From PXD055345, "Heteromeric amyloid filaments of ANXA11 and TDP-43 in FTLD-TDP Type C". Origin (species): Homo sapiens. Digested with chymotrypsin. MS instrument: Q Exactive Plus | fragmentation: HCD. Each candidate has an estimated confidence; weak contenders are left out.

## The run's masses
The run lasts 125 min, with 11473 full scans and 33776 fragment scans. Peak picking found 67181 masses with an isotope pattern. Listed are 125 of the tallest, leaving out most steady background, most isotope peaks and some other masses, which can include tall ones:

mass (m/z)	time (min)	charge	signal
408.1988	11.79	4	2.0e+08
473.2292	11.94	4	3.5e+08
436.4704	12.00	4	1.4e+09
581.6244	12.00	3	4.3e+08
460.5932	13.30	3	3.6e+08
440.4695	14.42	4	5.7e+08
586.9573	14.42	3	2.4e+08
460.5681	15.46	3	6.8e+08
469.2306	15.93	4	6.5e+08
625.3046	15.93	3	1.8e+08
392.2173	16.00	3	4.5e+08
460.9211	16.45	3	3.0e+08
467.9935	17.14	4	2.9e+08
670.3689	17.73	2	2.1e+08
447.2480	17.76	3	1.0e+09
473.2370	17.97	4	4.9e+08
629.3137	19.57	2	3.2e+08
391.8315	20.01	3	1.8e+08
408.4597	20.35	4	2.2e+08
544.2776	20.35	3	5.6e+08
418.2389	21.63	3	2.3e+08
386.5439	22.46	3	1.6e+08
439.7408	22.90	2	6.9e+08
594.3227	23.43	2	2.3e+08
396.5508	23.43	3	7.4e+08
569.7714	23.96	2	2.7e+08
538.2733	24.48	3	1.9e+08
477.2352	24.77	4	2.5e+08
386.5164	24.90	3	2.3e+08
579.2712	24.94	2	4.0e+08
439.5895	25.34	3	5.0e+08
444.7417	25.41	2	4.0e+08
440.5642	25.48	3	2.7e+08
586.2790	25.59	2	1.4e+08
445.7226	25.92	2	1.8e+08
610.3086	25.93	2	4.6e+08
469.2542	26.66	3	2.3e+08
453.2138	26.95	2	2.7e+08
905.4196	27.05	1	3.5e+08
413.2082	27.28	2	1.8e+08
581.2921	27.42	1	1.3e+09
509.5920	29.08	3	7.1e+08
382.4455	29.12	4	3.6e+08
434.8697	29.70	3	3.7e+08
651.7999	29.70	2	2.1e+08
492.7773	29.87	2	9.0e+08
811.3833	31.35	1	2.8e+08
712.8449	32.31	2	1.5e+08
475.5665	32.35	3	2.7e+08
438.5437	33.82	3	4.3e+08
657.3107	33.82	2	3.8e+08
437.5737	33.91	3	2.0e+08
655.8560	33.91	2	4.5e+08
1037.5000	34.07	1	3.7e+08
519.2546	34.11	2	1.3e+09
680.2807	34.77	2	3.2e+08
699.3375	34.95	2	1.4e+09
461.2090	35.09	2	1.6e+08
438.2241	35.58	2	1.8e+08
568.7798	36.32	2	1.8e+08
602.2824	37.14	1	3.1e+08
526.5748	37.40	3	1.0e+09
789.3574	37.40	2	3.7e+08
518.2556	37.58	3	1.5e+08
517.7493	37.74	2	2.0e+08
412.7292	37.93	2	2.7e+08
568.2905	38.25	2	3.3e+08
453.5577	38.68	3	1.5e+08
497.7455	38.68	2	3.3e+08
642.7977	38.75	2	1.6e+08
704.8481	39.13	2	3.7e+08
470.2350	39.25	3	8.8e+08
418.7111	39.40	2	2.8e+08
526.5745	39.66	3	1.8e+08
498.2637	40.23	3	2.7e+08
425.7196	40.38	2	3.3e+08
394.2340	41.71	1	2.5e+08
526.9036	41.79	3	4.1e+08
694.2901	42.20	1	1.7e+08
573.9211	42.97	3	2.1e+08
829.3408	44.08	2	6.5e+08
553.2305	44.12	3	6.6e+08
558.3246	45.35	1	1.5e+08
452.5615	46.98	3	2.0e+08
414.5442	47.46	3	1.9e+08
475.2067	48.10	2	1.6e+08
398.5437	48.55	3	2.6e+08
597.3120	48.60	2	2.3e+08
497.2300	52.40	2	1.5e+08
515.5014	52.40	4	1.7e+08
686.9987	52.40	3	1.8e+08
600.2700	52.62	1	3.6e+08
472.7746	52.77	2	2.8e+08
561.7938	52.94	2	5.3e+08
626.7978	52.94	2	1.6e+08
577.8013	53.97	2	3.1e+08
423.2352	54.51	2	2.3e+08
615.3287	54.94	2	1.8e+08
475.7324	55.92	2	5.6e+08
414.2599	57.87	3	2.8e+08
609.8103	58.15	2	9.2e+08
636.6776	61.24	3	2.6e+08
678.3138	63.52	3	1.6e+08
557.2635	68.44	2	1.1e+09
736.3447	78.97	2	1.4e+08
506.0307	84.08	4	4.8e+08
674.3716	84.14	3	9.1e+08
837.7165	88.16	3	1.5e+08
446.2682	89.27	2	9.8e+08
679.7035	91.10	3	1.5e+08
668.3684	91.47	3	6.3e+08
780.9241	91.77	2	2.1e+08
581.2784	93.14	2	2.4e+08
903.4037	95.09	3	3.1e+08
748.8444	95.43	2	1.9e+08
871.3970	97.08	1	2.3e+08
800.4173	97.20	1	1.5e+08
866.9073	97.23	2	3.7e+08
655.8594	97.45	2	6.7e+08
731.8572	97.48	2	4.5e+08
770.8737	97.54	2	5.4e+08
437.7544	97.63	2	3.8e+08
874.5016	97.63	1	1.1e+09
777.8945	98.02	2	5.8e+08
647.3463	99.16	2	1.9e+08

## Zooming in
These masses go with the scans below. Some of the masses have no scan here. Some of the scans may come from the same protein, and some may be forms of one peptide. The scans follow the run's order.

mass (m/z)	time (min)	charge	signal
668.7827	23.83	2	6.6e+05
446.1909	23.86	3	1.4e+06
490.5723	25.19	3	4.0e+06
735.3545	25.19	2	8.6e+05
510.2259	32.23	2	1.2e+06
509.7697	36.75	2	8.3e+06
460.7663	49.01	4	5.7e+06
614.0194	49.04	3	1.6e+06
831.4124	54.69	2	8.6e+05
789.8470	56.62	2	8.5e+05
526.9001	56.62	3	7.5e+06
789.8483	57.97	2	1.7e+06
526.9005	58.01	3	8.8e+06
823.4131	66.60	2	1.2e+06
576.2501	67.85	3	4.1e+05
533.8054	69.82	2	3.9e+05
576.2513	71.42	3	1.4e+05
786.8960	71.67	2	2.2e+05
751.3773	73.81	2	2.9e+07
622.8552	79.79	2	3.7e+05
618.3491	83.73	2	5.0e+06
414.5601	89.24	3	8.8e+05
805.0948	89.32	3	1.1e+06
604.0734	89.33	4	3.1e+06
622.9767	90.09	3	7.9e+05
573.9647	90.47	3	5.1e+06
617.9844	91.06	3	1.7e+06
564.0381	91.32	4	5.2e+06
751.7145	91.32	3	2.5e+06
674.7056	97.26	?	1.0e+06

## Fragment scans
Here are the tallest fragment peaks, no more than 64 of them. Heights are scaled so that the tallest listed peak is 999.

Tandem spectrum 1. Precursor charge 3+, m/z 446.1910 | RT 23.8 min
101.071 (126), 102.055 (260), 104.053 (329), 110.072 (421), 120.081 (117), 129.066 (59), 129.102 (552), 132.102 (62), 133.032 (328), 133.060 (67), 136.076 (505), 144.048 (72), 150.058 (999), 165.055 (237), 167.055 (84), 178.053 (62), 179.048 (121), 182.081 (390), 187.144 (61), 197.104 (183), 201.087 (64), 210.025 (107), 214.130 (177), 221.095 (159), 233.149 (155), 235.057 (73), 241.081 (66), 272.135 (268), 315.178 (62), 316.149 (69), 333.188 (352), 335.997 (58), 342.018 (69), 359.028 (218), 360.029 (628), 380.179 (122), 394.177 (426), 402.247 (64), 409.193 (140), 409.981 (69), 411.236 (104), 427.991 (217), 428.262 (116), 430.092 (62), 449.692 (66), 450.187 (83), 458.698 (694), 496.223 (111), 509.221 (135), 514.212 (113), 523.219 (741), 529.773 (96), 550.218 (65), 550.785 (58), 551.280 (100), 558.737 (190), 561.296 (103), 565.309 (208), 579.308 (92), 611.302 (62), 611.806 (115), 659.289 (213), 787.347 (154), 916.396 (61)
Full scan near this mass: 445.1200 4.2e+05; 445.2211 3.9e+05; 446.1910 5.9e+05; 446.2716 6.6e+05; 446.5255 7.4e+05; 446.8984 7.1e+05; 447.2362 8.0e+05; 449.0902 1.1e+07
Peptide candidates:
#1 RDHSYQEEAAM	0.99
Peak annotations: 101.071 immonium Q; 102.055 immonium E; 104.053 immonium M; 110.072 immonium H; 136.076 immonium Y; 150.058 y1; 201.087 int. EA; 221.095 y2; 272.135 b2; 394.177 b6^2; 409.193 b3; 449.692 b7-H2O^2; 450.187 b7-NH3^2; 458.698 b7^2; 496.223 b4; 514.212 b8-H2O^2; 523.219 b8^2; 550.218 y5; 558.737 b9^2; 659.289 b5; 787.347 b6; 916.396 b7

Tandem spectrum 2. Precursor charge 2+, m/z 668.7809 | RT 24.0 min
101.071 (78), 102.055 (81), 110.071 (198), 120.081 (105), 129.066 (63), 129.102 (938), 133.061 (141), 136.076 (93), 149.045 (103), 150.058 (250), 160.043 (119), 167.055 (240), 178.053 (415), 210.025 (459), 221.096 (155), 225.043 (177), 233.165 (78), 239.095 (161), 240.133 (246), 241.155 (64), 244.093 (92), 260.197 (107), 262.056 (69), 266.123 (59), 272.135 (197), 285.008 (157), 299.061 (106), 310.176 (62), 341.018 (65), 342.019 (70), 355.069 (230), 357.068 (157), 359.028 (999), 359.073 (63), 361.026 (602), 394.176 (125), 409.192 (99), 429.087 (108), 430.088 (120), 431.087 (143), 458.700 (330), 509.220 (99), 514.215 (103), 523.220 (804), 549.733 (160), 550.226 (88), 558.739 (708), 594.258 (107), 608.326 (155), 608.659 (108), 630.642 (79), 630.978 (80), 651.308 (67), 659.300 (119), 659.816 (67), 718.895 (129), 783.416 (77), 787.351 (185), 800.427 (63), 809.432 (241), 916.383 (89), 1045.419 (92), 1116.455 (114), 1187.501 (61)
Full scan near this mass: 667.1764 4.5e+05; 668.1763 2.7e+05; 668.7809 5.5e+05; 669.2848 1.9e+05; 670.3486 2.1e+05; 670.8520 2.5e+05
The same neutral mass as scan 1, at another charge and at about the same time. Shared peaks include that scan's b6^2, b7, b7^2, b8^2, b9^2, y1, y2 and y5.
Peptide candidates:
#1 RDHSYQEEAAM	0.99
Peak annotations: 101.071 immonium Q; 102.055 immonium E; 110.071 immonium H; 136.076 immonium Y; 150.058 y1; 221.096 y2; 272.135 b2; 394.176 b6^2; 409.192 b3; 458.700 b7^2; 514.215 b8-H2O^2; 523.220 b8^2; 549.733 b9-H2O^2; 550.226 y5; 558.739 b9^2; 594.258 b10^2; 659.300 b5; 787.351 b6; 916.383 b7; 1045.419 b8; 1116.455 b9; 1187.501 b10

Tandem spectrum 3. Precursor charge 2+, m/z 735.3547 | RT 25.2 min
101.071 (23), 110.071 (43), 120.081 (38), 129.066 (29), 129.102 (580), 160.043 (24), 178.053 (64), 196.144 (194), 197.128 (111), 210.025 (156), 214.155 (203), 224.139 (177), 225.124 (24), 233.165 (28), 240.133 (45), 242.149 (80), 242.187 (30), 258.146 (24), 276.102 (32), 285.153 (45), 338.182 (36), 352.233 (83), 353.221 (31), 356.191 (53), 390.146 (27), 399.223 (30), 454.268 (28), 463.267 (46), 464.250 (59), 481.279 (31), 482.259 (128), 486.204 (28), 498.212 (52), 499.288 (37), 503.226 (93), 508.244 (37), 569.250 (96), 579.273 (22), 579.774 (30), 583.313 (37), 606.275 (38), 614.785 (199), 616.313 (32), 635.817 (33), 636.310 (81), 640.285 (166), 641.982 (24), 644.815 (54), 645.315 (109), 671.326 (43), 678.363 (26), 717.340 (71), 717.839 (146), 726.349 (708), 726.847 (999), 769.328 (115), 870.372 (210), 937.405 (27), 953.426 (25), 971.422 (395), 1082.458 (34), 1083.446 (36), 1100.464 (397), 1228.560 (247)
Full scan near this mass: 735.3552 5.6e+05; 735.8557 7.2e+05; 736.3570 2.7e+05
Peptide candidates:
#1 QLKETTEAAC(+57.02)RY	0.99
Peak annotations: 101.071 a1; 214.155 a2; 224.139 b2-H2O; 225.124 b2-NH3; 240.133 int. KE-H2O; 242.149 b2; 242.187 int. LK; 258.146 int. KE; 338.182 y2; 352.233 b3-H2O; 353.221 b3-NH3; 481.279 b4-H2O; 482.259 b4-NH3; 498.212 y3; 499.288 b4; 569.250 y4; 583.313 b5-NH3; 606.275 y10-NH3^2; 614.785 y10^2; 635.817 b11-H2O^2; 636.310 b11-NH3^2; 640.285 y5; 644.815 b11^2; 671.326 y11^2; 726.349 parent-H2O^2; 726.847 parent-NH3^2; 769.328 y6; 870.372 y7; 971.422 y8; 1082.458 y9-H2O; 1083.446 y9-NH3; 1100.464 y9; 1228.560 y10

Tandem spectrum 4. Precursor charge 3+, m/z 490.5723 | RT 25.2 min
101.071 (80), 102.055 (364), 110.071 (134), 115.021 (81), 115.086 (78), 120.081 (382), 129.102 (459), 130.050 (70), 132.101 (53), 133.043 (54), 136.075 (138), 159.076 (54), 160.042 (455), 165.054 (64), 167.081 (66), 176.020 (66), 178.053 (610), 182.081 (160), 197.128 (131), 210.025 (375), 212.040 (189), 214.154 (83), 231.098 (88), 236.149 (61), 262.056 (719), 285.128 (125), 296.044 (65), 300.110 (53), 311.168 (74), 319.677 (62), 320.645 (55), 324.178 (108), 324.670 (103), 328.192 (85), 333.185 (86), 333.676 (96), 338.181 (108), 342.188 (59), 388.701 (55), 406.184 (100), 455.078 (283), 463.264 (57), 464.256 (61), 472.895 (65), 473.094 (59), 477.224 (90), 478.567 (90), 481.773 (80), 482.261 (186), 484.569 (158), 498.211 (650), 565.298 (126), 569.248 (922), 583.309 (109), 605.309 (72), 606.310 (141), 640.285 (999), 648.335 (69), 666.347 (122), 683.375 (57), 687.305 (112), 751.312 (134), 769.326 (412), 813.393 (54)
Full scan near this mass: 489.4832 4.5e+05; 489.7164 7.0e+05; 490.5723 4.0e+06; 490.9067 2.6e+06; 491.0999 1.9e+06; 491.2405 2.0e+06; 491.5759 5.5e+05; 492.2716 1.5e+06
The same neutral mass as scan 3, at another charge and at about the same time. Shared peaks include that scan's y2, y3, y4, y5 and y6.
Peptide candidates:
#1 QLKETTEAAC(+57.02)RY	0.99
Peak annotations: 101.071 a1; 102.055 immonium E; 133.043 immonium C(cam); 136.075 immonium Y; 182.081 y1; 214.154 a2; 285.128 y4^2; 320.645 y5^2; 338.181 y2; 342.188 b6-H2O^2; 482.261 b4-NH3; 484.569 parent-H2O^3; 498.211 y3; 569.248 y4; 583.309 b5-NH3; 640.285 y5; 683.375 b6-H2O; 751.312 y6-H2O; 769.326 y6; 813.393 b7-NH3

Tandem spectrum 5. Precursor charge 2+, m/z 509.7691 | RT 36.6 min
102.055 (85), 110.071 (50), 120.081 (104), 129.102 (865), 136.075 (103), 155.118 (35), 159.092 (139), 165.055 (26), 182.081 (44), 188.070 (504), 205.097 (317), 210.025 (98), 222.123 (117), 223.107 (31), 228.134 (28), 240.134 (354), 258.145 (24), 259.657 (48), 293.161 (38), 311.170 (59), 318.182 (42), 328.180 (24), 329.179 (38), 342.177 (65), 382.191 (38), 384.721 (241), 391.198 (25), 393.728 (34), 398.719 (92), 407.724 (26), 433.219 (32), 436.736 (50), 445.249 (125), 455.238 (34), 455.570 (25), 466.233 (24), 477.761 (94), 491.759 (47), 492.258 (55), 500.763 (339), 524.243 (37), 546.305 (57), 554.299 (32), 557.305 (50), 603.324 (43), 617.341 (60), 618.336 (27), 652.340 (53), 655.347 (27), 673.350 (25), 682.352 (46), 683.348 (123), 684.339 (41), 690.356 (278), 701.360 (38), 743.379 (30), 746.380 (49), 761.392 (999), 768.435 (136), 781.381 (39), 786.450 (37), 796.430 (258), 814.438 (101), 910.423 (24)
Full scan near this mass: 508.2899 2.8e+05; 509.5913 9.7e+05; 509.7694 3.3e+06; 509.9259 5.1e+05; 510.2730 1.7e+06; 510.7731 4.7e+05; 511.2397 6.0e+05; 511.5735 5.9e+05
Peptide candidates:
#1 EKASRELW	0.99
Peak annotations: 102.055 a1; 159.092 immonium W; 205.097 y1; 240.134 b2-H2O; 258.145 b2; 293.161 y4-H2O^2; 311.170 b3-H2O; 318.182 y2; 329.179 b3; 342.177 b6-H2O^2; 398.719 b7-H2O^2; 407.724 b7^2; 436.736 y7-NH3^2; 445.249 y7^2; 500.763 parent-H2O^2; 554.299 b5-H2O; 603.324 y4; 683.348 b6-H2O; 684.339 b6-NH3; 690.356 y5; 701.360 b6; 743.379 y6-H2O; 761.392 y6; 786.450 a7; 796.430 b7-H2O; 814.438 b7
Probable co-eluting peptide: FRELAEEKREGY, 3+, precursor 509.59. Ions: 182.081 y1; 433.219 b3; 524.243 y4; 546.305 b4; 617.341 b5; 652.340 y5; 746.380 b6; 781.381 y6; 910.423 y7

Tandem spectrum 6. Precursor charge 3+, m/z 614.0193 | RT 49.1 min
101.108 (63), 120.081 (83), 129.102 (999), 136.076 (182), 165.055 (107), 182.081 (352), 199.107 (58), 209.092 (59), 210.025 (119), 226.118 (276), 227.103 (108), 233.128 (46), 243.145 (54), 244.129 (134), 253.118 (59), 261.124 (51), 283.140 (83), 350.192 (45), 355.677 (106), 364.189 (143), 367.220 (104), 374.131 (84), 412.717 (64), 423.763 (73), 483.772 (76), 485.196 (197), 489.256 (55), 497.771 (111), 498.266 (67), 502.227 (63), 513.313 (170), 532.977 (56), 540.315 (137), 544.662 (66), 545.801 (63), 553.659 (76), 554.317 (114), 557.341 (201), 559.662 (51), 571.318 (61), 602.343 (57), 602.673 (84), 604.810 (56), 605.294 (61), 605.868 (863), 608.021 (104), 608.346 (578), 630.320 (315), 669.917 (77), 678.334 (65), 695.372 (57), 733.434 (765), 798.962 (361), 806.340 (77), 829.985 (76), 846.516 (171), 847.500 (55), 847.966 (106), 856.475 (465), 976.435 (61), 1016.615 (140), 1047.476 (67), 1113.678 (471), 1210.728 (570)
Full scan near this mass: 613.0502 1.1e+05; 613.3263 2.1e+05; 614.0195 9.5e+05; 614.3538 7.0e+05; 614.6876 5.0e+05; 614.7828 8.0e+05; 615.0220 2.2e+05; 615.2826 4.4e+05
Peptide candidates:
#1 KDSGNKPPGLLPRKGLY	0.99
Peak annotations: 101.108 a1; 136.076 immonium Y; 182.081 y1; 226.118 b2-H2O; 227.103 b2-NH3; 243.145 int. NK; 244.129 b2; 355.677 b7-NH3^2; 364.189 b7^2; 367.220 y6^2; 374.131 int. DSGN; 412.717 b8^2; 423.763 y7^2; 485.196 b5-NH3; 489.256 b10-NH3^2; 497.771 b10^2; 502.227 b5; 532.977 y15^3; 545.801 b11-NH3^2; 554.317 b11^2; 557.341 y10^2; 571.318 y16^3; 605.868 y11^2; 608.021 parent-H2O^3; 608.346 parent-NH3^3; 630.320 b6; 669.917 y12^2; 733.434 y6; 798.962 y15^2; 829.985 b16^2; 846.516 y7; 847.966 y16-NH3^2; 856.475 y16^2; 1016.615 y9; 1113.678 y10; 1210.728 y11

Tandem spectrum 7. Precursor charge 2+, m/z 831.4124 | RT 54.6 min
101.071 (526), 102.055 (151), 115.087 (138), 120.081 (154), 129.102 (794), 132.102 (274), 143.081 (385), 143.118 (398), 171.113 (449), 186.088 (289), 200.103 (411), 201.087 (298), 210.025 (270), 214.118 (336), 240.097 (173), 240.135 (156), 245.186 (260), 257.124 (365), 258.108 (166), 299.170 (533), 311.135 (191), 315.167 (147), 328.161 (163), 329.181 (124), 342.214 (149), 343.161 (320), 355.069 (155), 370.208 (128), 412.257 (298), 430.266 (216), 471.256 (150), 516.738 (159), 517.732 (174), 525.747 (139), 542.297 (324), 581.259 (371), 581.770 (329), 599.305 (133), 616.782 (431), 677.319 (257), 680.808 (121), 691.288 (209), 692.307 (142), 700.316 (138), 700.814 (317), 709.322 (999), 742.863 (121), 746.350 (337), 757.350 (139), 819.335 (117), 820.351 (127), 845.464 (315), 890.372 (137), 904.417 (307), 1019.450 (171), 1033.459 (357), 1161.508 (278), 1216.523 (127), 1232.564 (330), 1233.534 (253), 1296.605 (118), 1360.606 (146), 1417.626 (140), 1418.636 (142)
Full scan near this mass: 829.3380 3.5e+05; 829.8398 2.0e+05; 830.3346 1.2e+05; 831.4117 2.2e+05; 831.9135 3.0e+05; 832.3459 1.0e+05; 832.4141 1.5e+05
Peptide candidates:
#1 AAAEKAGM(+15.99)SAEQAQGLL	0.99
Peak annotations: 101.071 immonium Q; 102.055 immonium E; 115.087 a2; 132.102 y1; 143.081 b2; 143.118 int. GL-CO; 171.113 int. GL; 186.088 int. QG; 200.103 int. QA; 201.087 int. AE; 214.118 b3; 240.097 int. EQ-H2O; 245.186 y2; 257.124 int. AQG; 258.108 int. EQ; 299.170 int. QGL; 315.167 a4; 328.161 int. QAQ; 329.181 int. AEK; 343.161 b4; 370.208 int. AQGL; 412.257 y4-H2O; 430.266 y4; 471.256 b5; 542.297 b6; 581.259 b12^2; 616.782 b13^2; 680.808 b14^2; 700.316 b15-H2O^2; 700.814 b15-NH3^2; 709.322 b15^2; 746.350 b8; 757.350 b16-NH3^2; 904.417 b10; 1033.459 b11; 1161.508 b12; 1232.564 b13; 1360.606 b14; 1417.626 b15; 1418.636 b15 M+1

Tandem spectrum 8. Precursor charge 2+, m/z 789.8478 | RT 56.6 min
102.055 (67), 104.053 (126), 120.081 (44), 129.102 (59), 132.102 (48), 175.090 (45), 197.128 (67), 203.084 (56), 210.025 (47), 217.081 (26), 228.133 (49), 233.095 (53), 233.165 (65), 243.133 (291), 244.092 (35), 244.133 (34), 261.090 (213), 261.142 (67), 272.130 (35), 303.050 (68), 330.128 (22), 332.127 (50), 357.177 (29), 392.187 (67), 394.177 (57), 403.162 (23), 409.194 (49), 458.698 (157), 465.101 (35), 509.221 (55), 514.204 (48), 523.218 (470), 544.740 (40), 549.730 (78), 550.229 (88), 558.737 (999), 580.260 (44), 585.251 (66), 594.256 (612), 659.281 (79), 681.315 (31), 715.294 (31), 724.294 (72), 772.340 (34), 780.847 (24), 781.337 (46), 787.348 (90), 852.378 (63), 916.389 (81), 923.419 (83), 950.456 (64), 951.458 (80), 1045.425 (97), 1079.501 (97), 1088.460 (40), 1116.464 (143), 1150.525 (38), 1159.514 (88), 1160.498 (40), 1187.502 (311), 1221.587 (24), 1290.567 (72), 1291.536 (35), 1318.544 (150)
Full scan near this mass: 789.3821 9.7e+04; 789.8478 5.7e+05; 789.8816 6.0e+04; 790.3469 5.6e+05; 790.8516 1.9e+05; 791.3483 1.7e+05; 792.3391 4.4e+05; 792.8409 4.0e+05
Relative to scan 1, this peptide measures about 242.13 Da heavier. Recurring here: that scan's b3, b5, b6, b6^2, b7, b7^2, b8^2 and b9^2. Moved by the same mass: scan 1's y1 to 392.187 (y3 here).
Peptide candidates:
#1 RDHSYQEEAAMEL	0.99
Peak annotations: 102.055 immonium E; 104.053 immonium M; 132.102 y1; 175.090 int. AM-CO; 203.084 int. AM; 233.095 int. ME-CO; 243.133 y2-H2O; 261.090 int. ME; 261.142 y2; 272.130 b2; 330.128 int. EEA; 332.127 int. AME; 392.187 y3; 394.177 b6^2; 403.162 int. EAAM; 409.194 b3; 458.698 b7^2; 523.218 b8^2; 549.730 b9-H2O^2; 550.229 b9-NH3^2; 558.737 b9^2; 585.251 b10-H2O^2; 594.256 b10^2; 659.281 b5; 715.294 b12-H2O^2; 724.294 b12^2; 780.847 parent-H2O^2; 781.337 parent-NH3^2; 787.348 b6; 916.389 b7; 1045.425 b8; 1116.464 b9; 1159.514 a10; 1187.502 b10; 1318.544 b11

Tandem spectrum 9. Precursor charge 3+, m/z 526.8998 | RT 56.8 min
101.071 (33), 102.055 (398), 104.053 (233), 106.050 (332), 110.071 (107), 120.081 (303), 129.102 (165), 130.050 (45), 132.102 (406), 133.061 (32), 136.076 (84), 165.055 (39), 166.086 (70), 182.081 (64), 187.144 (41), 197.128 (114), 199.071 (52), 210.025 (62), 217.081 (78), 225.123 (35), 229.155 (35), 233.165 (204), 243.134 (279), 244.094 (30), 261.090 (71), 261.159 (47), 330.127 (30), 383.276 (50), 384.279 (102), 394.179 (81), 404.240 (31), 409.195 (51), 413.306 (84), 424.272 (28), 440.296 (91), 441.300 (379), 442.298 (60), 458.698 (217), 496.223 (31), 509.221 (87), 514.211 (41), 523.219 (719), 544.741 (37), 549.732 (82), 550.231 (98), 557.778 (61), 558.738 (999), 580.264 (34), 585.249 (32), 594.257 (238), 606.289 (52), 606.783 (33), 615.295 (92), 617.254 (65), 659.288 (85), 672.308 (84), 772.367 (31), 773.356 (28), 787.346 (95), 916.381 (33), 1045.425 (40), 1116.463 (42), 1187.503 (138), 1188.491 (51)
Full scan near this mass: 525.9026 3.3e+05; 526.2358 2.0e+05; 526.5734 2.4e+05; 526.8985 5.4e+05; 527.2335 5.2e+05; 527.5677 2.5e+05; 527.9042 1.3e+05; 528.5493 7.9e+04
Same neutral mass as scan 8, in a different charge state and at about the same time. Recurring here: that scan's b7^2, b8, b8^2, b9, b9^2, b10, b10^2 and y1.
Peptide candidates:
#1 RDHSYQEEAAMEL	0.99
Peak annotations: 101.071 immonium Q; 102.055 immonium E; 104.053 immonium M; 110.071 immonium H; 132.102 y1; 136.076 immonium Y; 243.134 y2-H2O; 261.090 int. ME; 330.127 int. EEA; 394.179 b6^2; 409.195 b3; 458.698 b7^2; 496.223 b4; 514.211 b8-H2O^2; 523.219 b8^2; 549.732 b9-H2O^2; 550.231 b9-H2O^2 M+1; 558.738 b9^2; 585.249 b10-H2O^2; 594.257 b10^2; 659.288 b5; 787.346 b6; 916.381 b7; 1045.425 b8; 1116.463 b9; 1187.503 b10

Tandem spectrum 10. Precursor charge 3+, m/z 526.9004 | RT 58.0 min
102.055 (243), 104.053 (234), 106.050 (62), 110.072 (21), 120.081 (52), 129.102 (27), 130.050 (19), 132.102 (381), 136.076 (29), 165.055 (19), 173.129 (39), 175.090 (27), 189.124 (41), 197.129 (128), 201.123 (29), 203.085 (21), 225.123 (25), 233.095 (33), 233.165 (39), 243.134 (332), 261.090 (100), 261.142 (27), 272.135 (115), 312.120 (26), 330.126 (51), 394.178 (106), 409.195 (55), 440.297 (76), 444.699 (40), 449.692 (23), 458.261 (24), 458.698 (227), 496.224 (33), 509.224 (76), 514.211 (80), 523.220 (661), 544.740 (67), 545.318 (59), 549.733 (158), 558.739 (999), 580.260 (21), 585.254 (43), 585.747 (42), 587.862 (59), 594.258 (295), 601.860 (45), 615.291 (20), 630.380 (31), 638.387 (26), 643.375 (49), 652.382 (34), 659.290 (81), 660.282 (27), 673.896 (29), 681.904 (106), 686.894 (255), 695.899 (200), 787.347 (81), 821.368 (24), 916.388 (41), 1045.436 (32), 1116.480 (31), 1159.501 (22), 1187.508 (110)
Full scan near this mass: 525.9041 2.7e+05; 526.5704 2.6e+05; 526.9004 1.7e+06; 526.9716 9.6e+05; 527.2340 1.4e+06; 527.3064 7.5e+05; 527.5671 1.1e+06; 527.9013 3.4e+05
Same neutral mass as scan 8, at another charge. Recurring here: scan 8's b8, b8^2, b9, b9^2, b10, b10^2, y1 and y2.
Peptide candidates:
#1 RDHSYQEEAAMEL	0.99
Peak annotations: 102.055 immonium E; 104.053 immonium M; 110.072 immonium H; 132.102 y1; 136.076 immonium Y; 175.090 int. AM-CO; 203.085 int. AM; 233.095 int. ME-CO; 243.134 y2-H2O; 261.090 int. ME; 261.142 y2; 272.135 b2; 394.178 b6^2; 409.195 b3; 449.692 b7-H2O^2; 458.698 b7^2; 496.224 b4; 514.211 b8-H2O^2; 523.220 b8^2; 549.733 b9-H2O^2; 558.739 b9^2; 585.254 b10-H2O^2; 585.747 b10-NH3^2; 594.258 b10^2; 659.290 b5; 787.347 b6; 916.388 b7; 1045.436 b8; 1116.480 b9; 1187.508 b10

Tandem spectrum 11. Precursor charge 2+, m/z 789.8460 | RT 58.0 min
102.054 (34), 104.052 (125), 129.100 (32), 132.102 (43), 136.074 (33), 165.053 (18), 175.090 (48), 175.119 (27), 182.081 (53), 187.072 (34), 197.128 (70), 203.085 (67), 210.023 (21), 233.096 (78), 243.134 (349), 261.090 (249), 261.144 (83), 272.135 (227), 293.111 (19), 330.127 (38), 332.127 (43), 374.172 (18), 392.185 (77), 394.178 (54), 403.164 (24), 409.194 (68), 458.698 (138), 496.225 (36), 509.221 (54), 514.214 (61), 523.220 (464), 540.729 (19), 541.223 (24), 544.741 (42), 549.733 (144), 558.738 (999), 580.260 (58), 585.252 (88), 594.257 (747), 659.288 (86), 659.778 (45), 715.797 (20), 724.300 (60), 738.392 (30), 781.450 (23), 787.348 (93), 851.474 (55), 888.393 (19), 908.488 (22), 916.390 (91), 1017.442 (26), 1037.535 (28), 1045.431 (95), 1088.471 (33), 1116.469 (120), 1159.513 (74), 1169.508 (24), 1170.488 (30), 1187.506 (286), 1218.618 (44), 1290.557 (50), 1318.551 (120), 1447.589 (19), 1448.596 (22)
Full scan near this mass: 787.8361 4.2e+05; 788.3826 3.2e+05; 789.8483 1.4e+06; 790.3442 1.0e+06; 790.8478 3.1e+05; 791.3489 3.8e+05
Same neutral mass as scan 9, at another charge. The peaks in common include that scan's b7^2, b8, b8^2, b9, b9^2, b10, b10^2 and y1.
Peptide candidates:
#1 RDHSYQEEAAMEL	0.99
Peak annotations: 102.054 immonium E; 104.052 immonium M; 132.102 y1; 136.074 immonium Y; 175.090 int. AM-CO; 203.085 int. AM; 233.096 int. ME-CO; 243.134 y2-H2O; 261.090 int. ME; 261.144 y2; 272.135 b2; 330.127 int. EEA; 332.127 int. AME; 374.172 y3-H2O; 392.185 y3; 394.178 b6^2; 403.164 int. EAAM; 409.194 b3; 458.698 b7^2; 496.225 b4; 514.214 b8-H2O^2; 523.220 b8^2; 549.733 b9-H2O^2; 558.738 b9^2; 585.252 b10-H2O^2; 594.257 b10^2; 659.288 b5; 659.778 b11^2; 724.300 b12^2; 787.348 b6; 888.393 a7; 916.390 b7; 1017.442 a8; 1045.431 b8; 1088.471 a9; 1116.469 b9; 1159.513 a10; 1170.488 y10; 1187.506 b10; 1290.557 a11; 1318.551 b11; 1447.589 b12; 1448.596 b12 M+1

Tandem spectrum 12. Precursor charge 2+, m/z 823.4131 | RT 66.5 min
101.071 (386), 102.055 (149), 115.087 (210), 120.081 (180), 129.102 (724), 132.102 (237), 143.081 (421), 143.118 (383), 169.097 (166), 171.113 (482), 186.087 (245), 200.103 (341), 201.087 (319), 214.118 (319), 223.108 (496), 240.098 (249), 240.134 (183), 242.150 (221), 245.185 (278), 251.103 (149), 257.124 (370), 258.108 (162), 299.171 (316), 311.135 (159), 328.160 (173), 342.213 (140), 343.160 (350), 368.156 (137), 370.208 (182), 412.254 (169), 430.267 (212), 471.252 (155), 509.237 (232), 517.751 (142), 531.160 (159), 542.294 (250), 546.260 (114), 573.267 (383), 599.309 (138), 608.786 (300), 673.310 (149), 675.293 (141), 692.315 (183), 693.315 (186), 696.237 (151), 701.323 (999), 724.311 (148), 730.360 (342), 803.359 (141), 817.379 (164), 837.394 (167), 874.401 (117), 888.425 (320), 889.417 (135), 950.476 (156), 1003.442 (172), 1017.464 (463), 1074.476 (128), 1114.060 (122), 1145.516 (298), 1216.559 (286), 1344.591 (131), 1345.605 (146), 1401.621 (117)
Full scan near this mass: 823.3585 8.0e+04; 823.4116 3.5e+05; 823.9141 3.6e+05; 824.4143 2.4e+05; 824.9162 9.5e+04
Compared with scan 7, the neutral mass is about 16.00 Da lighter. Shared peaks include scan 7's b2, b3, b4, b5, b6, y1, y2 and y4. Shifted by that mass, divided by the ion's charge: scan 7's b8 to 730.360, b10 to 888.425, b11 to 1017.464, b12 to 1145.516, b12^2 to 573.267.
Peptide candidates:
#1 AAAEKAGMSAEQAQGLL	0.99
Peak annotations: 101.071 immonium Q; 102.055 immonium E; 115.087 a2; 132.102 y1; 143.081 b2; 143.118 int. GL-CO; 171.113 int. GL; 186.087 int. QG; 200.103 int. QA; 201.087 int. AE; 214.118 b3; 240.098 int. EQ-H2O; 245.185 y2; 257.124 int. AQG; 258.108 int. EQ; 299.171 int. QGL; 328.160 int. QAQ; 343.160 b4; 370.208 int. AQGL; 412.254 y4-H2O; 430.267 y4; 471.252 b5; 509.237 b11^2; 542.294 b6; 573.267 b12^2; 599.309 b7; 608.786 b13^2; 692.315 b15-H2O^2; 701.323 b15^2; 730.360 b8; 817.379 b9; 888.425 b10; 1017.464 b11; 1145.516 b12; 1216.559 b13; 1401.621 b15

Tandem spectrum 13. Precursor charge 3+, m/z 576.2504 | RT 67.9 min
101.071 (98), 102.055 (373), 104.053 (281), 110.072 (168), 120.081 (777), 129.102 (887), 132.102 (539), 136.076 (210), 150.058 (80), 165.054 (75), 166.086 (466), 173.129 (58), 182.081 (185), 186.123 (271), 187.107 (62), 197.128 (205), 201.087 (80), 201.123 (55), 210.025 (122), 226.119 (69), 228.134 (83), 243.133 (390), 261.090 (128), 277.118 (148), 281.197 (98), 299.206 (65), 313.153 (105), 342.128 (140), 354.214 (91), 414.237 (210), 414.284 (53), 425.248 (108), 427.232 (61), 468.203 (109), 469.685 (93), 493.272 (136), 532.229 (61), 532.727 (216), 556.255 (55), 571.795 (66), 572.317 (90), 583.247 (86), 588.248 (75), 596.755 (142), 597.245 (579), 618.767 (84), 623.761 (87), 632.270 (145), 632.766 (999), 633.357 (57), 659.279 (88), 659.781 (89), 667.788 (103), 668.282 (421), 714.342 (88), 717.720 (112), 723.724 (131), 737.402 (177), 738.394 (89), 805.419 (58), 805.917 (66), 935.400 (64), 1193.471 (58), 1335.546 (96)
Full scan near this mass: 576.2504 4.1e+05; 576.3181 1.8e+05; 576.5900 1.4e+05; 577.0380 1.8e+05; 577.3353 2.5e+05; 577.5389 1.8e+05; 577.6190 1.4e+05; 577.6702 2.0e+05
Compared with scan 8, the neutral mass is about 148.05 Da heavier. Recurring here: that scan's y1. Moved by the same mass, divided by the ion's charge: scan 8's b6 to 935.400 (b7 here), b6^2 to 468.203 (b7^2 here), b7^2 to 532.727 (b8^2 here), b8 to 1193.471 (b9 here), b8^2 to 597.245 (b9^2 here).
Peptide candidates:
#1 FRDHSYQ(+0.98)EEAAMEL	0.95
Peak annotations: 102.055 immonium E; 104.053 immonium M; 110.072 immonium H; 120.081 immonium F; 132.102 y1; 136.076 immonium Y; 201.087 int. EA; 243.133 y2-H2O; 261.090 int. ME; 468.203 b7^2; 532.727 b8^2; 556.255 b4; 588.248 b9-H2O^2; 597.245 b9^2; 623.761 b10-H2O^2; 632.766 b10^2; 659.279 b11-H2O^2; 659.781 b11-NH3^2; 668.282 b11^2; 935.400 b7; 1193.471 b9; 1335.546 b11

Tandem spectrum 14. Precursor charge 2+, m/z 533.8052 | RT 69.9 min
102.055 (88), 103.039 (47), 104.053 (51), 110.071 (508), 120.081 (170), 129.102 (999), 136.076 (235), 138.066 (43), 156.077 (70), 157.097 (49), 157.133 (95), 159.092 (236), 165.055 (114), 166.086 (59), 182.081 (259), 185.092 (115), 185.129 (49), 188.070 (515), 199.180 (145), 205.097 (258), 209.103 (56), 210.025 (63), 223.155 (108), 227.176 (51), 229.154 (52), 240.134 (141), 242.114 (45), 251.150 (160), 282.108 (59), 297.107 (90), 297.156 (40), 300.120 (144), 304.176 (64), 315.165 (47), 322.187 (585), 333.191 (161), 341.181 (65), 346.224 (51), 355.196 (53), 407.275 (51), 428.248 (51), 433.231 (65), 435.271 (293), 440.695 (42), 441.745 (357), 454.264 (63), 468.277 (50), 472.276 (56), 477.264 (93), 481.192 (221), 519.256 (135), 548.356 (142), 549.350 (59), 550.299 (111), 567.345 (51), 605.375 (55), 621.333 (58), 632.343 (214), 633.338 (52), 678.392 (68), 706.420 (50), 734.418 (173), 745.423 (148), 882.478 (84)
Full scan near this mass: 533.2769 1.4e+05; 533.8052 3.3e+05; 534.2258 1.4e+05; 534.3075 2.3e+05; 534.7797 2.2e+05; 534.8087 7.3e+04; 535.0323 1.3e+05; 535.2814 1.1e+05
Peptide candidates:
#1 LAHLLGEKW	0.99
Peak annotations: 102.055 immonium E; 110.071 immonium H; 157.133 a2; 159.092 immonium W; 185.129 b2; 199.180 int. LL-CO; 205.097 y1; 209.103 int. AH; 223.155 int. HL-CO; 227.176 int. LL; 251.150 int. HL; 297.156 int. GEK-H2O; 304.176 b3-H2O; 315.165 int. GEK; 322.187 b3; 333.191 y2; 407.275 a4; 428.248 int. LGEK; 433.231 y7-NH3^2; 435.271 b4; 441.745 y7^2; 477.264 y8^2; 519.256 y4; 548.356 b5; 605.375 b6; 632.343 y5; 706.420 a7; 734.418 b7; 745.423 y6; 882.478 y7

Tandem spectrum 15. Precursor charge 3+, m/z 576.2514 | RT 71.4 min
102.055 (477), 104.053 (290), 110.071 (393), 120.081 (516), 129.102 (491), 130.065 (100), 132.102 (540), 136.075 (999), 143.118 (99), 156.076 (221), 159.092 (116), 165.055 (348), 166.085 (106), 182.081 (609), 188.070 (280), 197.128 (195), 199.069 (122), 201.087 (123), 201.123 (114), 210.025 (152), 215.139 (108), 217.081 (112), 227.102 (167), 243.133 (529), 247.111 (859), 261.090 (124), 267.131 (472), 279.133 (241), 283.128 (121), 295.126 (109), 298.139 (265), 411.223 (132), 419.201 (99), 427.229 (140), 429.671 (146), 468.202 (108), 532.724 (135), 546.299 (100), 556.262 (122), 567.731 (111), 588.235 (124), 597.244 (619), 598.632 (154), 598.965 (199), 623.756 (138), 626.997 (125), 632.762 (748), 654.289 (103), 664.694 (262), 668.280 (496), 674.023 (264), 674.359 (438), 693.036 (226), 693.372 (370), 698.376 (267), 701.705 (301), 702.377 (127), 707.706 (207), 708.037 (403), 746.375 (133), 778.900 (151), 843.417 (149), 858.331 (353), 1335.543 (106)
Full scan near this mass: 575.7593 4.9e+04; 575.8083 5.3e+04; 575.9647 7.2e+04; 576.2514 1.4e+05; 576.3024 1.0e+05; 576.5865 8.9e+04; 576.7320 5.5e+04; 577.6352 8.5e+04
Same precursor as scan 13, but 4 min later. The peaks in common include scan 13's b4, b7^2, b8^2, b9^2, b10^2, b11, b11^2 and y1.
Peptide candidates:
#1 FRDHSYQ(+0.98)EEAAMEL	0.95
Peak annotations: 102.055 immonium E; 104.053 immonium M; 110.071 immonium H; 120.081 immonium F; 132.102 y1; 136.075 immonium Y; 243.133 y2-H2O; 419.201 b3; 468.202 b7^2; 532.724 b8^2; 556.262 b4; 588.235 b9-H2O^2; 597.244 b9^2; 623.756 b10-H2O^2; 632.762 b10^2; 668.280 b11^2; 1335.543 b11

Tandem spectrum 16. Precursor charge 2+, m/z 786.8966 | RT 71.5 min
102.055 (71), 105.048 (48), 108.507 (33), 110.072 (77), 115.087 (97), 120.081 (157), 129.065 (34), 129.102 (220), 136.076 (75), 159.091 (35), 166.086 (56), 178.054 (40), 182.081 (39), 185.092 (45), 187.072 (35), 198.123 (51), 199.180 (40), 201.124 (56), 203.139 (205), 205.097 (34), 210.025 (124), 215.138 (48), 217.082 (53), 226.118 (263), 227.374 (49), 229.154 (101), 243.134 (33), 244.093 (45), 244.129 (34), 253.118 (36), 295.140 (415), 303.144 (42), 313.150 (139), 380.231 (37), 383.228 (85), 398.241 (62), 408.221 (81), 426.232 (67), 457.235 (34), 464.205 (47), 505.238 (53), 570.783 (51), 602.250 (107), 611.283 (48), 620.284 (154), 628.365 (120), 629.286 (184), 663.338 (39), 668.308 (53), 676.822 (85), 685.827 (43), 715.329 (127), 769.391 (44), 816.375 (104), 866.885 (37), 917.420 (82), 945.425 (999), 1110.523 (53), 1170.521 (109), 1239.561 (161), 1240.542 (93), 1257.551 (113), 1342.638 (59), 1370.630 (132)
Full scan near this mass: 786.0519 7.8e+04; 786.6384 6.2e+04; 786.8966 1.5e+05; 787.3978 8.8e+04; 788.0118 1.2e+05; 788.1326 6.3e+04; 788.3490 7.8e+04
Peptide candidates:
#1 SRNEDITEPQSILA	0.99
Peak annotations: 102.055 immonium E; 198.123 int. PQ-CO; 201.124 int. SI; 203.139 y2; 215.138 int. IT; 226.118 int. PQ; 244.093 int. NE; 295.140 int. PQS-H2O; 313.150 int. PQS; 426.232 int. PQSI; 464.205 b8-H2O^2; 602.250 b5; 620.284 b11-H2O^2; 628.365 y6; 629.286 b11^2; 676.822 b12-H2O^2; 685.827 b12^2; 715.329 b6; 816.375 b7; 945.425 b8; 1170.521 b10; 1239.561 b11-H2O; 1240.542 b11-NH3; 1257.551 b11; 1370.630 b12

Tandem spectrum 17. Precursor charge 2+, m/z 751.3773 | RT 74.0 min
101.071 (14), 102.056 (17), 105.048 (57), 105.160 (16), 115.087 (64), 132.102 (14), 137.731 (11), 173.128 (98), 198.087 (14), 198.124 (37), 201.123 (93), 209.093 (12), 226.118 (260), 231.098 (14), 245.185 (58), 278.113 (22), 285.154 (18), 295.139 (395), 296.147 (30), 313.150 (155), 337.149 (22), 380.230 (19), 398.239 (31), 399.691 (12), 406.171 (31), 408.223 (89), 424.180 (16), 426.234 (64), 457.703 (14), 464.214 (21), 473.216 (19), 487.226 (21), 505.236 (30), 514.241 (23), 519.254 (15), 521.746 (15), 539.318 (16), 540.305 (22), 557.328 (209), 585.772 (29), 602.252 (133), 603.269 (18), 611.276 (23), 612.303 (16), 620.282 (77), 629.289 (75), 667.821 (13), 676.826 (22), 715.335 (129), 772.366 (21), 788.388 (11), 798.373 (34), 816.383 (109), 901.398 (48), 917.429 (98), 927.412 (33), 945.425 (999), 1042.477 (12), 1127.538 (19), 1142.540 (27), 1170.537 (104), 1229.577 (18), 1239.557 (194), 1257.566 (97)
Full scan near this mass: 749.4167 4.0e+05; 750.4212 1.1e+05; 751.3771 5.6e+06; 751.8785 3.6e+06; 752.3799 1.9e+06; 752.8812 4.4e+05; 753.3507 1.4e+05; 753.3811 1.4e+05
Against scan 16, this peptide measures about 71.04 Da lighter. The peaks in common include scan 16's b5, b6, b7, b8, b10, b11 and b11^2. Moved by the same mass: that scan's y2 to 132.102 (y1 here), y6 to 557.328 (y5 here).
Peptide candidates:
#1 SRNEDITEPQSIL	0.99
Peak annotations: 101.071 immonium Q; 102.056 immonium E; 132.102 y1; 173.128 int. SI-CO; 198.124 int. PQ-CO; 201.123 int. SI; 226.118 int. PQ; 231.098 int. TE; 245.185 y2; 295.139 int. PQS-H2O; 313.150 int. PQS; 399.691 b7-H2O^2; 426.234 int. PQSI; 464.214 b8-H2O^2; 473.216 b8^2; 487.226 b4; 521.746 b9^2; 539.318 y5-H2O; 540.305 y5-NH3; 557.328 y5; 585.772 b10^2; 602.252 b5; 620.282 b11-H2O^2; 629.289 b11^2; 676.826 b12-H2O^2; 715.335 b6; 788.388 a7; 798.373 b7-H2O; 816.383 b7; 917.429 a8; 927.412 b8-H2O; 945.425 b8; 1042.477 b9; 1127.538 y10-NH3; 1142.540 a10; 1170.537 b10; 1229.577 a11; 1239.557 b11-H2O; 1257.566 b11

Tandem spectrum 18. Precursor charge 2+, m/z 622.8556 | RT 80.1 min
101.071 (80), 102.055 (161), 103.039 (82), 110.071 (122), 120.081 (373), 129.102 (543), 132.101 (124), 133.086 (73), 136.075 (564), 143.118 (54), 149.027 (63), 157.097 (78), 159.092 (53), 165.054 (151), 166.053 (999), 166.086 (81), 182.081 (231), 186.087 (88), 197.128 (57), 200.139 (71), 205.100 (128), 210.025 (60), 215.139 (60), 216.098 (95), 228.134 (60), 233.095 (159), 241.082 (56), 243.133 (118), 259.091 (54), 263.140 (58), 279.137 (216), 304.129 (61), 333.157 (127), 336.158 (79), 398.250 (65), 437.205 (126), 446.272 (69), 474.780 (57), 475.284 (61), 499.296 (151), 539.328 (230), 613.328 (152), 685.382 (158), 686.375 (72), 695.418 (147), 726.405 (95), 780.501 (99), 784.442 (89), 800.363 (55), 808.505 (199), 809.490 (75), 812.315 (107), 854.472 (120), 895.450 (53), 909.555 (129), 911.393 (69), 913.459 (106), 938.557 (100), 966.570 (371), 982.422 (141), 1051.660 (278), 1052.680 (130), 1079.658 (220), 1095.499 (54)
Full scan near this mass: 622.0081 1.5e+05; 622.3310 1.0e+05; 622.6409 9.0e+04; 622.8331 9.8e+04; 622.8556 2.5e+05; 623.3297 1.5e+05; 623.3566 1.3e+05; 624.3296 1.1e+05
Peptide candidates:
#1 QLRPSLITGIM(+15.99)	0.95
Peak annotations: 101.071 a1; 102.055 y1-CH4SO; 166.053 y1; 215.139 y2-CH4SO; 279.137 y2; 336.158 y3; 398.250 b3; 437.205 y4; 446.272 b8-H2O^2; 474.780 b9-H2O^2; 475.284 b9-H2O^2 M+1; 695.418 b6; 808.505 b7; 909.555 b8; 966.570 b9; 1051.660 a10; 1079.658 b10

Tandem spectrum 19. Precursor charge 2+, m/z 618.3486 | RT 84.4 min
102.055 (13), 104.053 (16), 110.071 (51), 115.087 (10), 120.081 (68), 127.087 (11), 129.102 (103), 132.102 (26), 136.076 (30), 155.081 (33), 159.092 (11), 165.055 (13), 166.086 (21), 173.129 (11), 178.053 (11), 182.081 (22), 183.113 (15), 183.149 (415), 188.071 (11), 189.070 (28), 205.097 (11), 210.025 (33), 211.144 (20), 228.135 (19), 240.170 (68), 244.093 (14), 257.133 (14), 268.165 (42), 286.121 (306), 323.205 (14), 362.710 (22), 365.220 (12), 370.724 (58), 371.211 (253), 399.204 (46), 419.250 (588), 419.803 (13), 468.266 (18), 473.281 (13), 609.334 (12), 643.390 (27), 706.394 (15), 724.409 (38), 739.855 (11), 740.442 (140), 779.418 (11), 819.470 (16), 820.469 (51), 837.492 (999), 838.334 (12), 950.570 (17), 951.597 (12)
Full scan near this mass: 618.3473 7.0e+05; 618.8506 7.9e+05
Peptide candidates:
#1 MGPIPPAVNARL	0.99
Peak annotations: 104.053 immonium M; 127.087 int. GP-CO; 132.102 y1; 155.081 int. GP; 183.149 int. PI-CO; 189.070 b2; 211.144 int. PI; 268.165 int. GPI; 286.121 b3; 365.220 int. GPIP; 370.724 y7^2; 371.211 a4; 399.204 b4; 419.250 y8^2; 473.281 y4; 609.334 parent-H2O^2; 643.390 y6; 740.442 y7; 820.469 y8-NH3; 837.492 y8; 950.570 y9

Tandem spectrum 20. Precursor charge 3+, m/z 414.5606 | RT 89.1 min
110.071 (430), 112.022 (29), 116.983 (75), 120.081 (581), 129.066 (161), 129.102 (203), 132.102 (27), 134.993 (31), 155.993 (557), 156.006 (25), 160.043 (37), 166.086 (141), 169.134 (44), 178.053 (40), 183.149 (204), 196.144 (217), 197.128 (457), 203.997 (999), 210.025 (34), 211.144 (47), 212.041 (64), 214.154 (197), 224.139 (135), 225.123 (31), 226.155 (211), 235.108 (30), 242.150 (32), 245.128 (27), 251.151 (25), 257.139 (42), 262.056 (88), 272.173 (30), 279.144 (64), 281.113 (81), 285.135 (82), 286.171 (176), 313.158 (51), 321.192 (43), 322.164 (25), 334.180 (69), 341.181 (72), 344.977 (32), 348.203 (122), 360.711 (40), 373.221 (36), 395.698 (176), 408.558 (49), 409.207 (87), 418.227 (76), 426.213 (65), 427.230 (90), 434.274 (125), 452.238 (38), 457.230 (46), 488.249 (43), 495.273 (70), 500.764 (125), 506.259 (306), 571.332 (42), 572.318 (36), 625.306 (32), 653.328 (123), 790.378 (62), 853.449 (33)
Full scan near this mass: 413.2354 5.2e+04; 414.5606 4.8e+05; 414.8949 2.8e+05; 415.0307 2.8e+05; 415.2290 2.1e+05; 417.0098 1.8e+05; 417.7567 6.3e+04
Peptide candidates:
#1 QIPIHFPKDF	0.99
Peak annotations: 110.071 immonium H; 120.081 immonium F; 166.086 y1; 214.154 a2; 224.139 b2-H2O; 225.123 b2-NH3; 242.150 b2; 281.113 y2; 286.171 b5-H2O^2; 321.192 b3-H2O; 334.180 y8^3; 341.181 int. PKD; 348.203 int. PIH; 373.221 int. FPK; 395.698 y6^2; 408.558 parent-H2O^3; 409.207 y3; 434.274 b4-H2O; 452.238 y7^2; 488.249 y4-H2O; 495.273 int. PIHF; 500.764 y8^2; 506.259 y4; 571.332 b5-H2O; 572.318 b5-NH3; 653.328 y5

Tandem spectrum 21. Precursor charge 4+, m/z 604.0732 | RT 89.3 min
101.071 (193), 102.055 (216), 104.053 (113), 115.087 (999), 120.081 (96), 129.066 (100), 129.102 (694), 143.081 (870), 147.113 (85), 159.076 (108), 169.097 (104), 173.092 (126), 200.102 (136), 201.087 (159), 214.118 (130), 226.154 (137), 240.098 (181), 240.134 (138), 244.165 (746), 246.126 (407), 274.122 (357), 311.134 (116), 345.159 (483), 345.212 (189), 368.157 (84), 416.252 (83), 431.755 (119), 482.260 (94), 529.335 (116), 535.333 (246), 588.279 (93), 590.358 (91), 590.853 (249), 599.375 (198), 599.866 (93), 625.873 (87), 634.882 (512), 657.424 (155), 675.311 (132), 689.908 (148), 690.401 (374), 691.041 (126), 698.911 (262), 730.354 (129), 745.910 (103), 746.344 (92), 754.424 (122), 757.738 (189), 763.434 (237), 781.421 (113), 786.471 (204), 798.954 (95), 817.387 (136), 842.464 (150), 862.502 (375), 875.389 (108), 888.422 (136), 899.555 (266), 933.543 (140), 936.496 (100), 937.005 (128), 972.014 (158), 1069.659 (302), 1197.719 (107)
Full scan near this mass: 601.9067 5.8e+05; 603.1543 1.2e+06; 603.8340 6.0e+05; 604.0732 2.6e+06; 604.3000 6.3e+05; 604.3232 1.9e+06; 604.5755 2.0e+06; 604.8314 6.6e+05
Relative to scan 12, the neutral mass is about 767.45 Da heavier. Shared peaks include that scan's b2, b3, b8, b9 and b10. Moved by the same mass: that scan's y1 to 899.555 (y8 here), y4 to 1197.719 (y11 here).
Peptide candidates:
#1 AAAEKAGMSAEQAQGLLEKIATPK	0.99
Peak annotations: 101.071 immonium Q; 102.055 immonium E; 104.053 immonium M; 115.087 a2; 129.066 int. AG; 129.102 y1-H2O; 143.081 b2; 147.113 y1; 159.076 int. SA; 173.092 int. AT; 200.102 int. QA; 201.087 int. AE; 214.118 b3; 226.154 y2-H2O; 244.165 y2; 345.212 y3; 416.252 y4; 529.335 y5; 535.333 y10^2; 590.358 y11-H2O^2; 590.853 y11-NH3^2; 625.873 y12-H2O^2; 634.882 y12^2; 657.424 y6; 689.908 y13-H2O^2; 690.401 y13-NH3^2; 691.041 y20^3; 698.911 y13^2; 730.354 b8; 754.424 y14-H2O^2; 757.738 y22^3; 763.434 y14^2; 781.421 y23^3; 786.471 y7; 798.954 y15^2; 817.387 b9; 842.464 y16^2; 888.422 b10; 899.555 y8; 936.496 y18^2; 937.005 y18^2 M+1; 972.014 y19^2; 1069.659 y10; 1197.719 y11

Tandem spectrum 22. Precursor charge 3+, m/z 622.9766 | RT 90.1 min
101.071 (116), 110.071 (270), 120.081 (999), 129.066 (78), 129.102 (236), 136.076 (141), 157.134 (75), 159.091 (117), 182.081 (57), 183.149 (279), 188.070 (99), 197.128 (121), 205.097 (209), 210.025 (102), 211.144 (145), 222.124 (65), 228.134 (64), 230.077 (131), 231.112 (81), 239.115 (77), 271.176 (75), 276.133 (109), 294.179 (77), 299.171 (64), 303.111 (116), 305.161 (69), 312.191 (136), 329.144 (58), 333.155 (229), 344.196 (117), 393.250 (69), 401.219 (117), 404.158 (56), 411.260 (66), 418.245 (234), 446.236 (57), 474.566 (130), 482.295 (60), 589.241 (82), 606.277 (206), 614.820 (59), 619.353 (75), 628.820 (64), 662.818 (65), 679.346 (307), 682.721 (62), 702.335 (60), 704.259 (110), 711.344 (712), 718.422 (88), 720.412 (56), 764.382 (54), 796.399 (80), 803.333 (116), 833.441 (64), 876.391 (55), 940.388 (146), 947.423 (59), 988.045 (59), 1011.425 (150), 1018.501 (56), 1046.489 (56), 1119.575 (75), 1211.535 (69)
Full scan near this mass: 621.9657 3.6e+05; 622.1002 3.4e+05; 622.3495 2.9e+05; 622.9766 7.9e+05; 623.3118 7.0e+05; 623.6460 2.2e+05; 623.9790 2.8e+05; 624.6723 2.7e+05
Peptide candidates:
#1 GAFGLPITVAHVDGQTHM(+15.99)	0.90
#2 GAFGLPITVAHVDGQTH(+15.99)M	0.05
Peak annotations, taking the likeliest candidate: 101.071 a2; 110.071 immonium H; 120.081 immonium F; 129.066 b2; 183.149 int. LP-CO; 205.097 int. FG; 211.144 int. LP; 239.115 y2-CH4SO; 276.133 b3; 294.179 int. PIT-H2O; 303.111 y2; 305.161 a4; 312.191 int. PIT; 333.155 b4; 404.158 y3; 411.260 int. PITV; 418.245 a5; 446.236 b5; 482.295 int. PITVA; 589.241 y5; 606.277 y11^2; 619.353 int. PITVAH; 662.818 y12^2; 679.346 y13-CH4SO^2; 702.335 y13-H2O^2; 704.259 y6; 711.344 y13^2; 796.399 y15^2; 803.333 y7; 876.391 y8-CH4SO; 940.388 y8; 1011.425 y9; 1211.535 y11

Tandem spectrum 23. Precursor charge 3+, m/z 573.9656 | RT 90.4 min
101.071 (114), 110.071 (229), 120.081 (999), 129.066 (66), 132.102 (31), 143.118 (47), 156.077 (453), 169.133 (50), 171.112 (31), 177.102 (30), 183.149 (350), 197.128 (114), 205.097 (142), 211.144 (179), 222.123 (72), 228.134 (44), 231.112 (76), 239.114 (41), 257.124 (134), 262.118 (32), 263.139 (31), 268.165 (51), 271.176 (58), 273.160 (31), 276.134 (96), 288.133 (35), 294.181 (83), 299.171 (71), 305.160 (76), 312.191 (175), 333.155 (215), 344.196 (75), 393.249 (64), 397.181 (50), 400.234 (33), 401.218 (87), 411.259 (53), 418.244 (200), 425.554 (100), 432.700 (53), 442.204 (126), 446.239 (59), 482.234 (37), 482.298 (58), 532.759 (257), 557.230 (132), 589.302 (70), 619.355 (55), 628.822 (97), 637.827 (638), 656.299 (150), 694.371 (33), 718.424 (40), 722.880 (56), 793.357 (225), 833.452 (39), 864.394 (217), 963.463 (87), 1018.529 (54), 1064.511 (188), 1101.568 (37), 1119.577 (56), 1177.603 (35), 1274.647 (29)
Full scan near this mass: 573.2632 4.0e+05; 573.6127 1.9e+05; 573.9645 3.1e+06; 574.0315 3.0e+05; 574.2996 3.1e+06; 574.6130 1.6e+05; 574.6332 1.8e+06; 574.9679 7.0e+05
Against scan 22, the neutral mass is about 147.03 Da lighter. Shared peaks include scan 22's b2, b3, b4 and b5. Shifted by that mass: scan 22's y2 to 156.077 (y1 here), y3 to 257.124 (y2 here), y5 to 442.204 (y4 here), y6 to 557.230 (y5 here), y7 to 656.299 (y6 here).
Peptide candidates:
#1 GAFGLPITVAHVDGQTH	0.99
Peak annotations: 101.071 a2; 110.071 immonium H; 120.081 immonium F; 129.066 b2; 143.118 int. GL-CO; 156.077 y1; 171.112 int. GL; 177.102 int. FG-CO; 183.149 int. LP-CO; 205.097 int. FG; 211.144 int. LP; 239.114 y2-H2O; 257.124 y2; 268.165 int. GLP; 276.134 b3; 294.181 int. PIT-H2O; 305.160 a4; 312.191 int. PIT; 333.155 b4; 397.181 y7^2; 411.259 int. PITV; 418.244 a5; 432.700 y8^2; 442.204 y4; 446.239 b5; 482.234 y9^2; 482.298 int. PITVA; 532.759 y10^2; 557.230 y5; 589.302 y11^2; 619.355 int. PITVAH; 628.822 y12-H2O^2; 637.827 y12^2; 656.299 y6; 694.371 y13^2; 722.880 y14^2; 793.357 y7; 864.394 y8; 963.463 y9; 1064.511 y10; 1177.603 y11; 1274.647 y12

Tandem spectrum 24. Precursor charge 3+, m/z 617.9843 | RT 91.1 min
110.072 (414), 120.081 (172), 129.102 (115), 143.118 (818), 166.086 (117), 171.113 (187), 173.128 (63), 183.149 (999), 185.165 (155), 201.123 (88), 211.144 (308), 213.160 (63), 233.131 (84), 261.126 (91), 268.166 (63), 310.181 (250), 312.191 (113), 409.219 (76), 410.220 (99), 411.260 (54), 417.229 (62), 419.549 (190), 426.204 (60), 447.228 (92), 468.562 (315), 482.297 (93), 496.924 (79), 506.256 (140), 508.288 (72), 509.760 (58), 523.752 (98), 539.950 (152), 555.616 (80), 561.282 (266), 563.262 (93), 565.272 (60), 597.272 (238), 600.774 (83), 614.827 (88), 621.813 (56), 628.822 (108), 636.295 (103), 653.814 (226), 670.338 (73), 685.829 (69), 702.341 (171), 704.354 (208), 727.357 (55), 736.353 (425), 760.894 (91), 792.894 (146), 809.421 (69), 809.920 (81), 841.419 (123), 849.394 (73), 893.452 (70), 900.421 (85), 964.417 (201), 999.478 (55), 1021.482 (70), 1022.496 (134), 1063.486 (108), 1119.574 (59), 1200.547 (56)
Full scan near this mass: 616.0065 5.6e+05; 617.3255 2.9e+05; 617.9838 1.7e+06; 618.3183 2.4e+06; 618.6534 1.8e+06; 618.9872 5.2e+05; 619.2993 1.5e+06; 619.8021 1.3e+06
Peptide candidates:
#1 GLPITVAHVDGQTHM(+15.99)LF	0.99
Peak annotations: 110.072 immonium H; 120.081 immonium F; 143.118 a2; 166.086 y1; 171.113 b2; 268.166 b3; 312.191 int. PIT; 409.219 int. TVAH; 411.260 int. PITV; 426.204 y3; 482.297 b5; 561.282 y15^3; 563.262 y4; 600.774 y10^2; 636.295 y11^2; 685.829 y12^2; 704.354 y13-CH4SO^2; 736.353 y13^2; 760.894 y14-CH4SO^2; 792.894 y14^2; 809.421 y15-CH4SO^2; 809.920 y15-CH4SO^2 M+1; 841.419 y15^2; 849.394 y7; 900.421 y8-CH4SO; 964.417 y8; 1063.486 y9; 1200.547 y10

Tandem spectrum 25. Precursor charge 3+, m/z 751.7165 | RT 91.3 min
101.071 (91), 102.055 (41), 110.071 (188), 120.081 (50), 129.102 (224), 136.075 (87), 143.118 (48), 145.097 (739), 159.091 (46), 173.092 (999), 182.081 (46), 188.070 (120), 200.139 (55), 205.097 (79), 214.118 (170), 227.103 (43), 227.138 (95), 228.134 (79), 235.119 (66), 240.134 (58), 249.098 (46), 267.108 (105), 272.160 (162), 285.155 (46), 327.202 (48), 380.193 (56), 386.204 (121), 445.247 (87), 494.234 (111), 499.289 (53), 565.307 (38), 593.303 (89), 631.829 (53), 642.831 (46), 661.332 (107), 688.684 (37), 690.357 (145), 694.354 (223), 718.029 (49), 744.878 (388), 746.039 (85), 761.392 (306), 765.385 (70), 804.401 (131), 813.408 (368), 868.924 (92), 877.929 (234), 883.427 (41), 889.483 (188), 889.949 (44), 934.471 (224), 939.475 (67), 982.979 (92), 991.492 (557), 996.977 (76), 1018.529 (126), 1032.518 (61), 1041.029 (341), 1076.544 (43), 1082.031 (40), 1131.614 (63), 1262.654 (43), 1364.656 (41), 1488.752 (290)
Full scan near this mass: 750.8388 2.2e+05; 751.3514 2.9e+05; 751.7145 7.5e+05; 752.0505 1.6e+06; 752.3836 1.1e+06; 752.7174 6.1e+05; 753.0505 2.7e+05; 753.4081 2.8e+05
Compared with scan 5, the neutral mass is about 1234.60 Da heavier. Recurring here: that scan's y1, y5, y6 and y7^2.
Peptide candidates:
#1 TAVNLEHPEMLEKASRELW	0.99
Peak annotations: 102.055 immonium E; 110.071 immonium H; 145.097 a2; 159.091 immonium W; 173.092 b2; 200.139 int. KA; 205.097 y1; 214.118 int. VN; 227.103 int. PE; 228.134 int. NL; 235.119 int. HP; 249.098 int. EH-H2O; 267.108 int. EH; 272.160 b3; 285.155 int. AVN; 327.202 int. VNL; 380.193 int. LEH; 386.204 b4; 445.247 y7^2; 494.234 int. NLEH; 499.289 b5; 631.829 y10^2; 661.332 y16^3; 690.357 y5; 694.354 y17^3; 718.029 y18^3; 744.878 y12^2; 746.039 parent-NH3^3; 761.392 y6; 765.385 b7; 804.401 y13-H2O^2; 813.408 y13^2; 868.924 y14-H2O^2; 877.929 y14^2; 889.483 y7; 934.471 y15^2; 982.979 y16-NH3^2; 991.492 b9; 1018.529 y8; 1032.518 y17-NH3^2; 1041.029 y17^2; 1076.544 y18^2; 1131.614 y9; 1262.654 y10; 1364.656 b12; 1488.752 y12

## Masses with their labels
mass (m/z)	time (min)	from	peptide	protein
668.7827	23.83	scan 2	RDHSYQEEAAM	MOG
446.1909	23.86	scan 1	RDHSYQEEAAM	MOG
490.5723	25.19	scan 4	QLKETTEAAC(+57.02)RY	GSTK1
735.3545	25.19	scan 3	QLKETTEAAC(+57.02)RY	GSTK1
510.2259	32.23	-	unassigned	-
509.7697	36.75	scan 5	EKASRELW	GSTK1
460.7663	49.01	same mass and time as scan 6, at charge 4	KDSGNKPPGLLPRKGLY	GSTK1
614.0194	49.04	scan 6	KDSGNKPPGLLPRKGLY	GSTK1
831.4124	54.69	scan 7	AAAEKAGM(+15.99)SAEQAQGLL	GSTK1
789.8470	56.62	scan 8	RDHSYQEEAAMEL	MOG
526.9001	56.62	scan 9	RDHSYQEEAAMEL	MOG
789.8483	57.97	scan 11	RDHSYQEEAAMEL	MOG
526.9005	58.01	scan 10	RDHSYQEEAAMEL	MOG
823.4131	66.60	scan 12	AAAEKAGMSAEQAQGLL	GSTK1
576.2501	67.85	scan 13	FRDHSYQ(+0.98)EEAAMEL	MOG
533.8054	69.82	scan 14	LAHLLGEKW	GSTK1
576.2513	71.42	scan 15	FRDHSYQ(+0.98)EEAAMEL	MOG
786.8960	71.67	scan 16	SRNEDITEPQSILA	GSTK1
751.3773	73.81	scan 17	SRNEDITEPQSIL	GSTK1
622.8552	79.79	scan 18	QLRPSLITGIM(+15.99)	GSTK1
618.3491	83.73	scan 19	MGPIPPAVNARL	GSTK1
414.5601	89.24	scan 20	QIPIHFPKDF	GSTK1
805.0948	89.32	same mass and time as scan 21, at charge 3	AAAEKAGMSAEQAQGLLEKIATPK	GSTK1
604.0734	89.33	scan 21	AAAEKAGMSAEQAQGLLEKIATPK	GSTK1
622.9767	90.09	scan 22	GAFGLPITVAHVDGQTHM(+15.99) (site uncertain)	GSTK1
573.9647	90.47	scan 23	GAFGLPITVAHVDGQTH	GSTK1
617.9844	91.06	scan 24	GLPITVAHVDGQTHM(+15.99)LF	GSTK1
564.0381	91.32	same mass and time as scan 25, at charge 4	TAVNLEHPEMLEKASRELW	GSTK1
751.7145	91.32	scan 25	TAVNLEHPEMLEKASRELW	GSTK1
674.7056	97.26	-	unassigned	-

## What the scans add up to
- Scans 1, 2, 8, 9, 10, 11, 13 and 15: 3 peptides of Myelin-oligodendrocyte glycoprotein (MOG, Q16653). These scans cover residues 129-142 of its 247 residues.
- Scans 3, 4, 5, 6, 7, 12, 14, 16, 17, 18, 19, 20, 21, 22, 23, 24 and 25: 15 peptides of Glutathione S-transferase kappa 1 (GSTK1, Q9Y2Q3). These scans cover residues 38-65, 78-87, 104-122, 127-163, 167-198 and 206-226 of its 226 residues.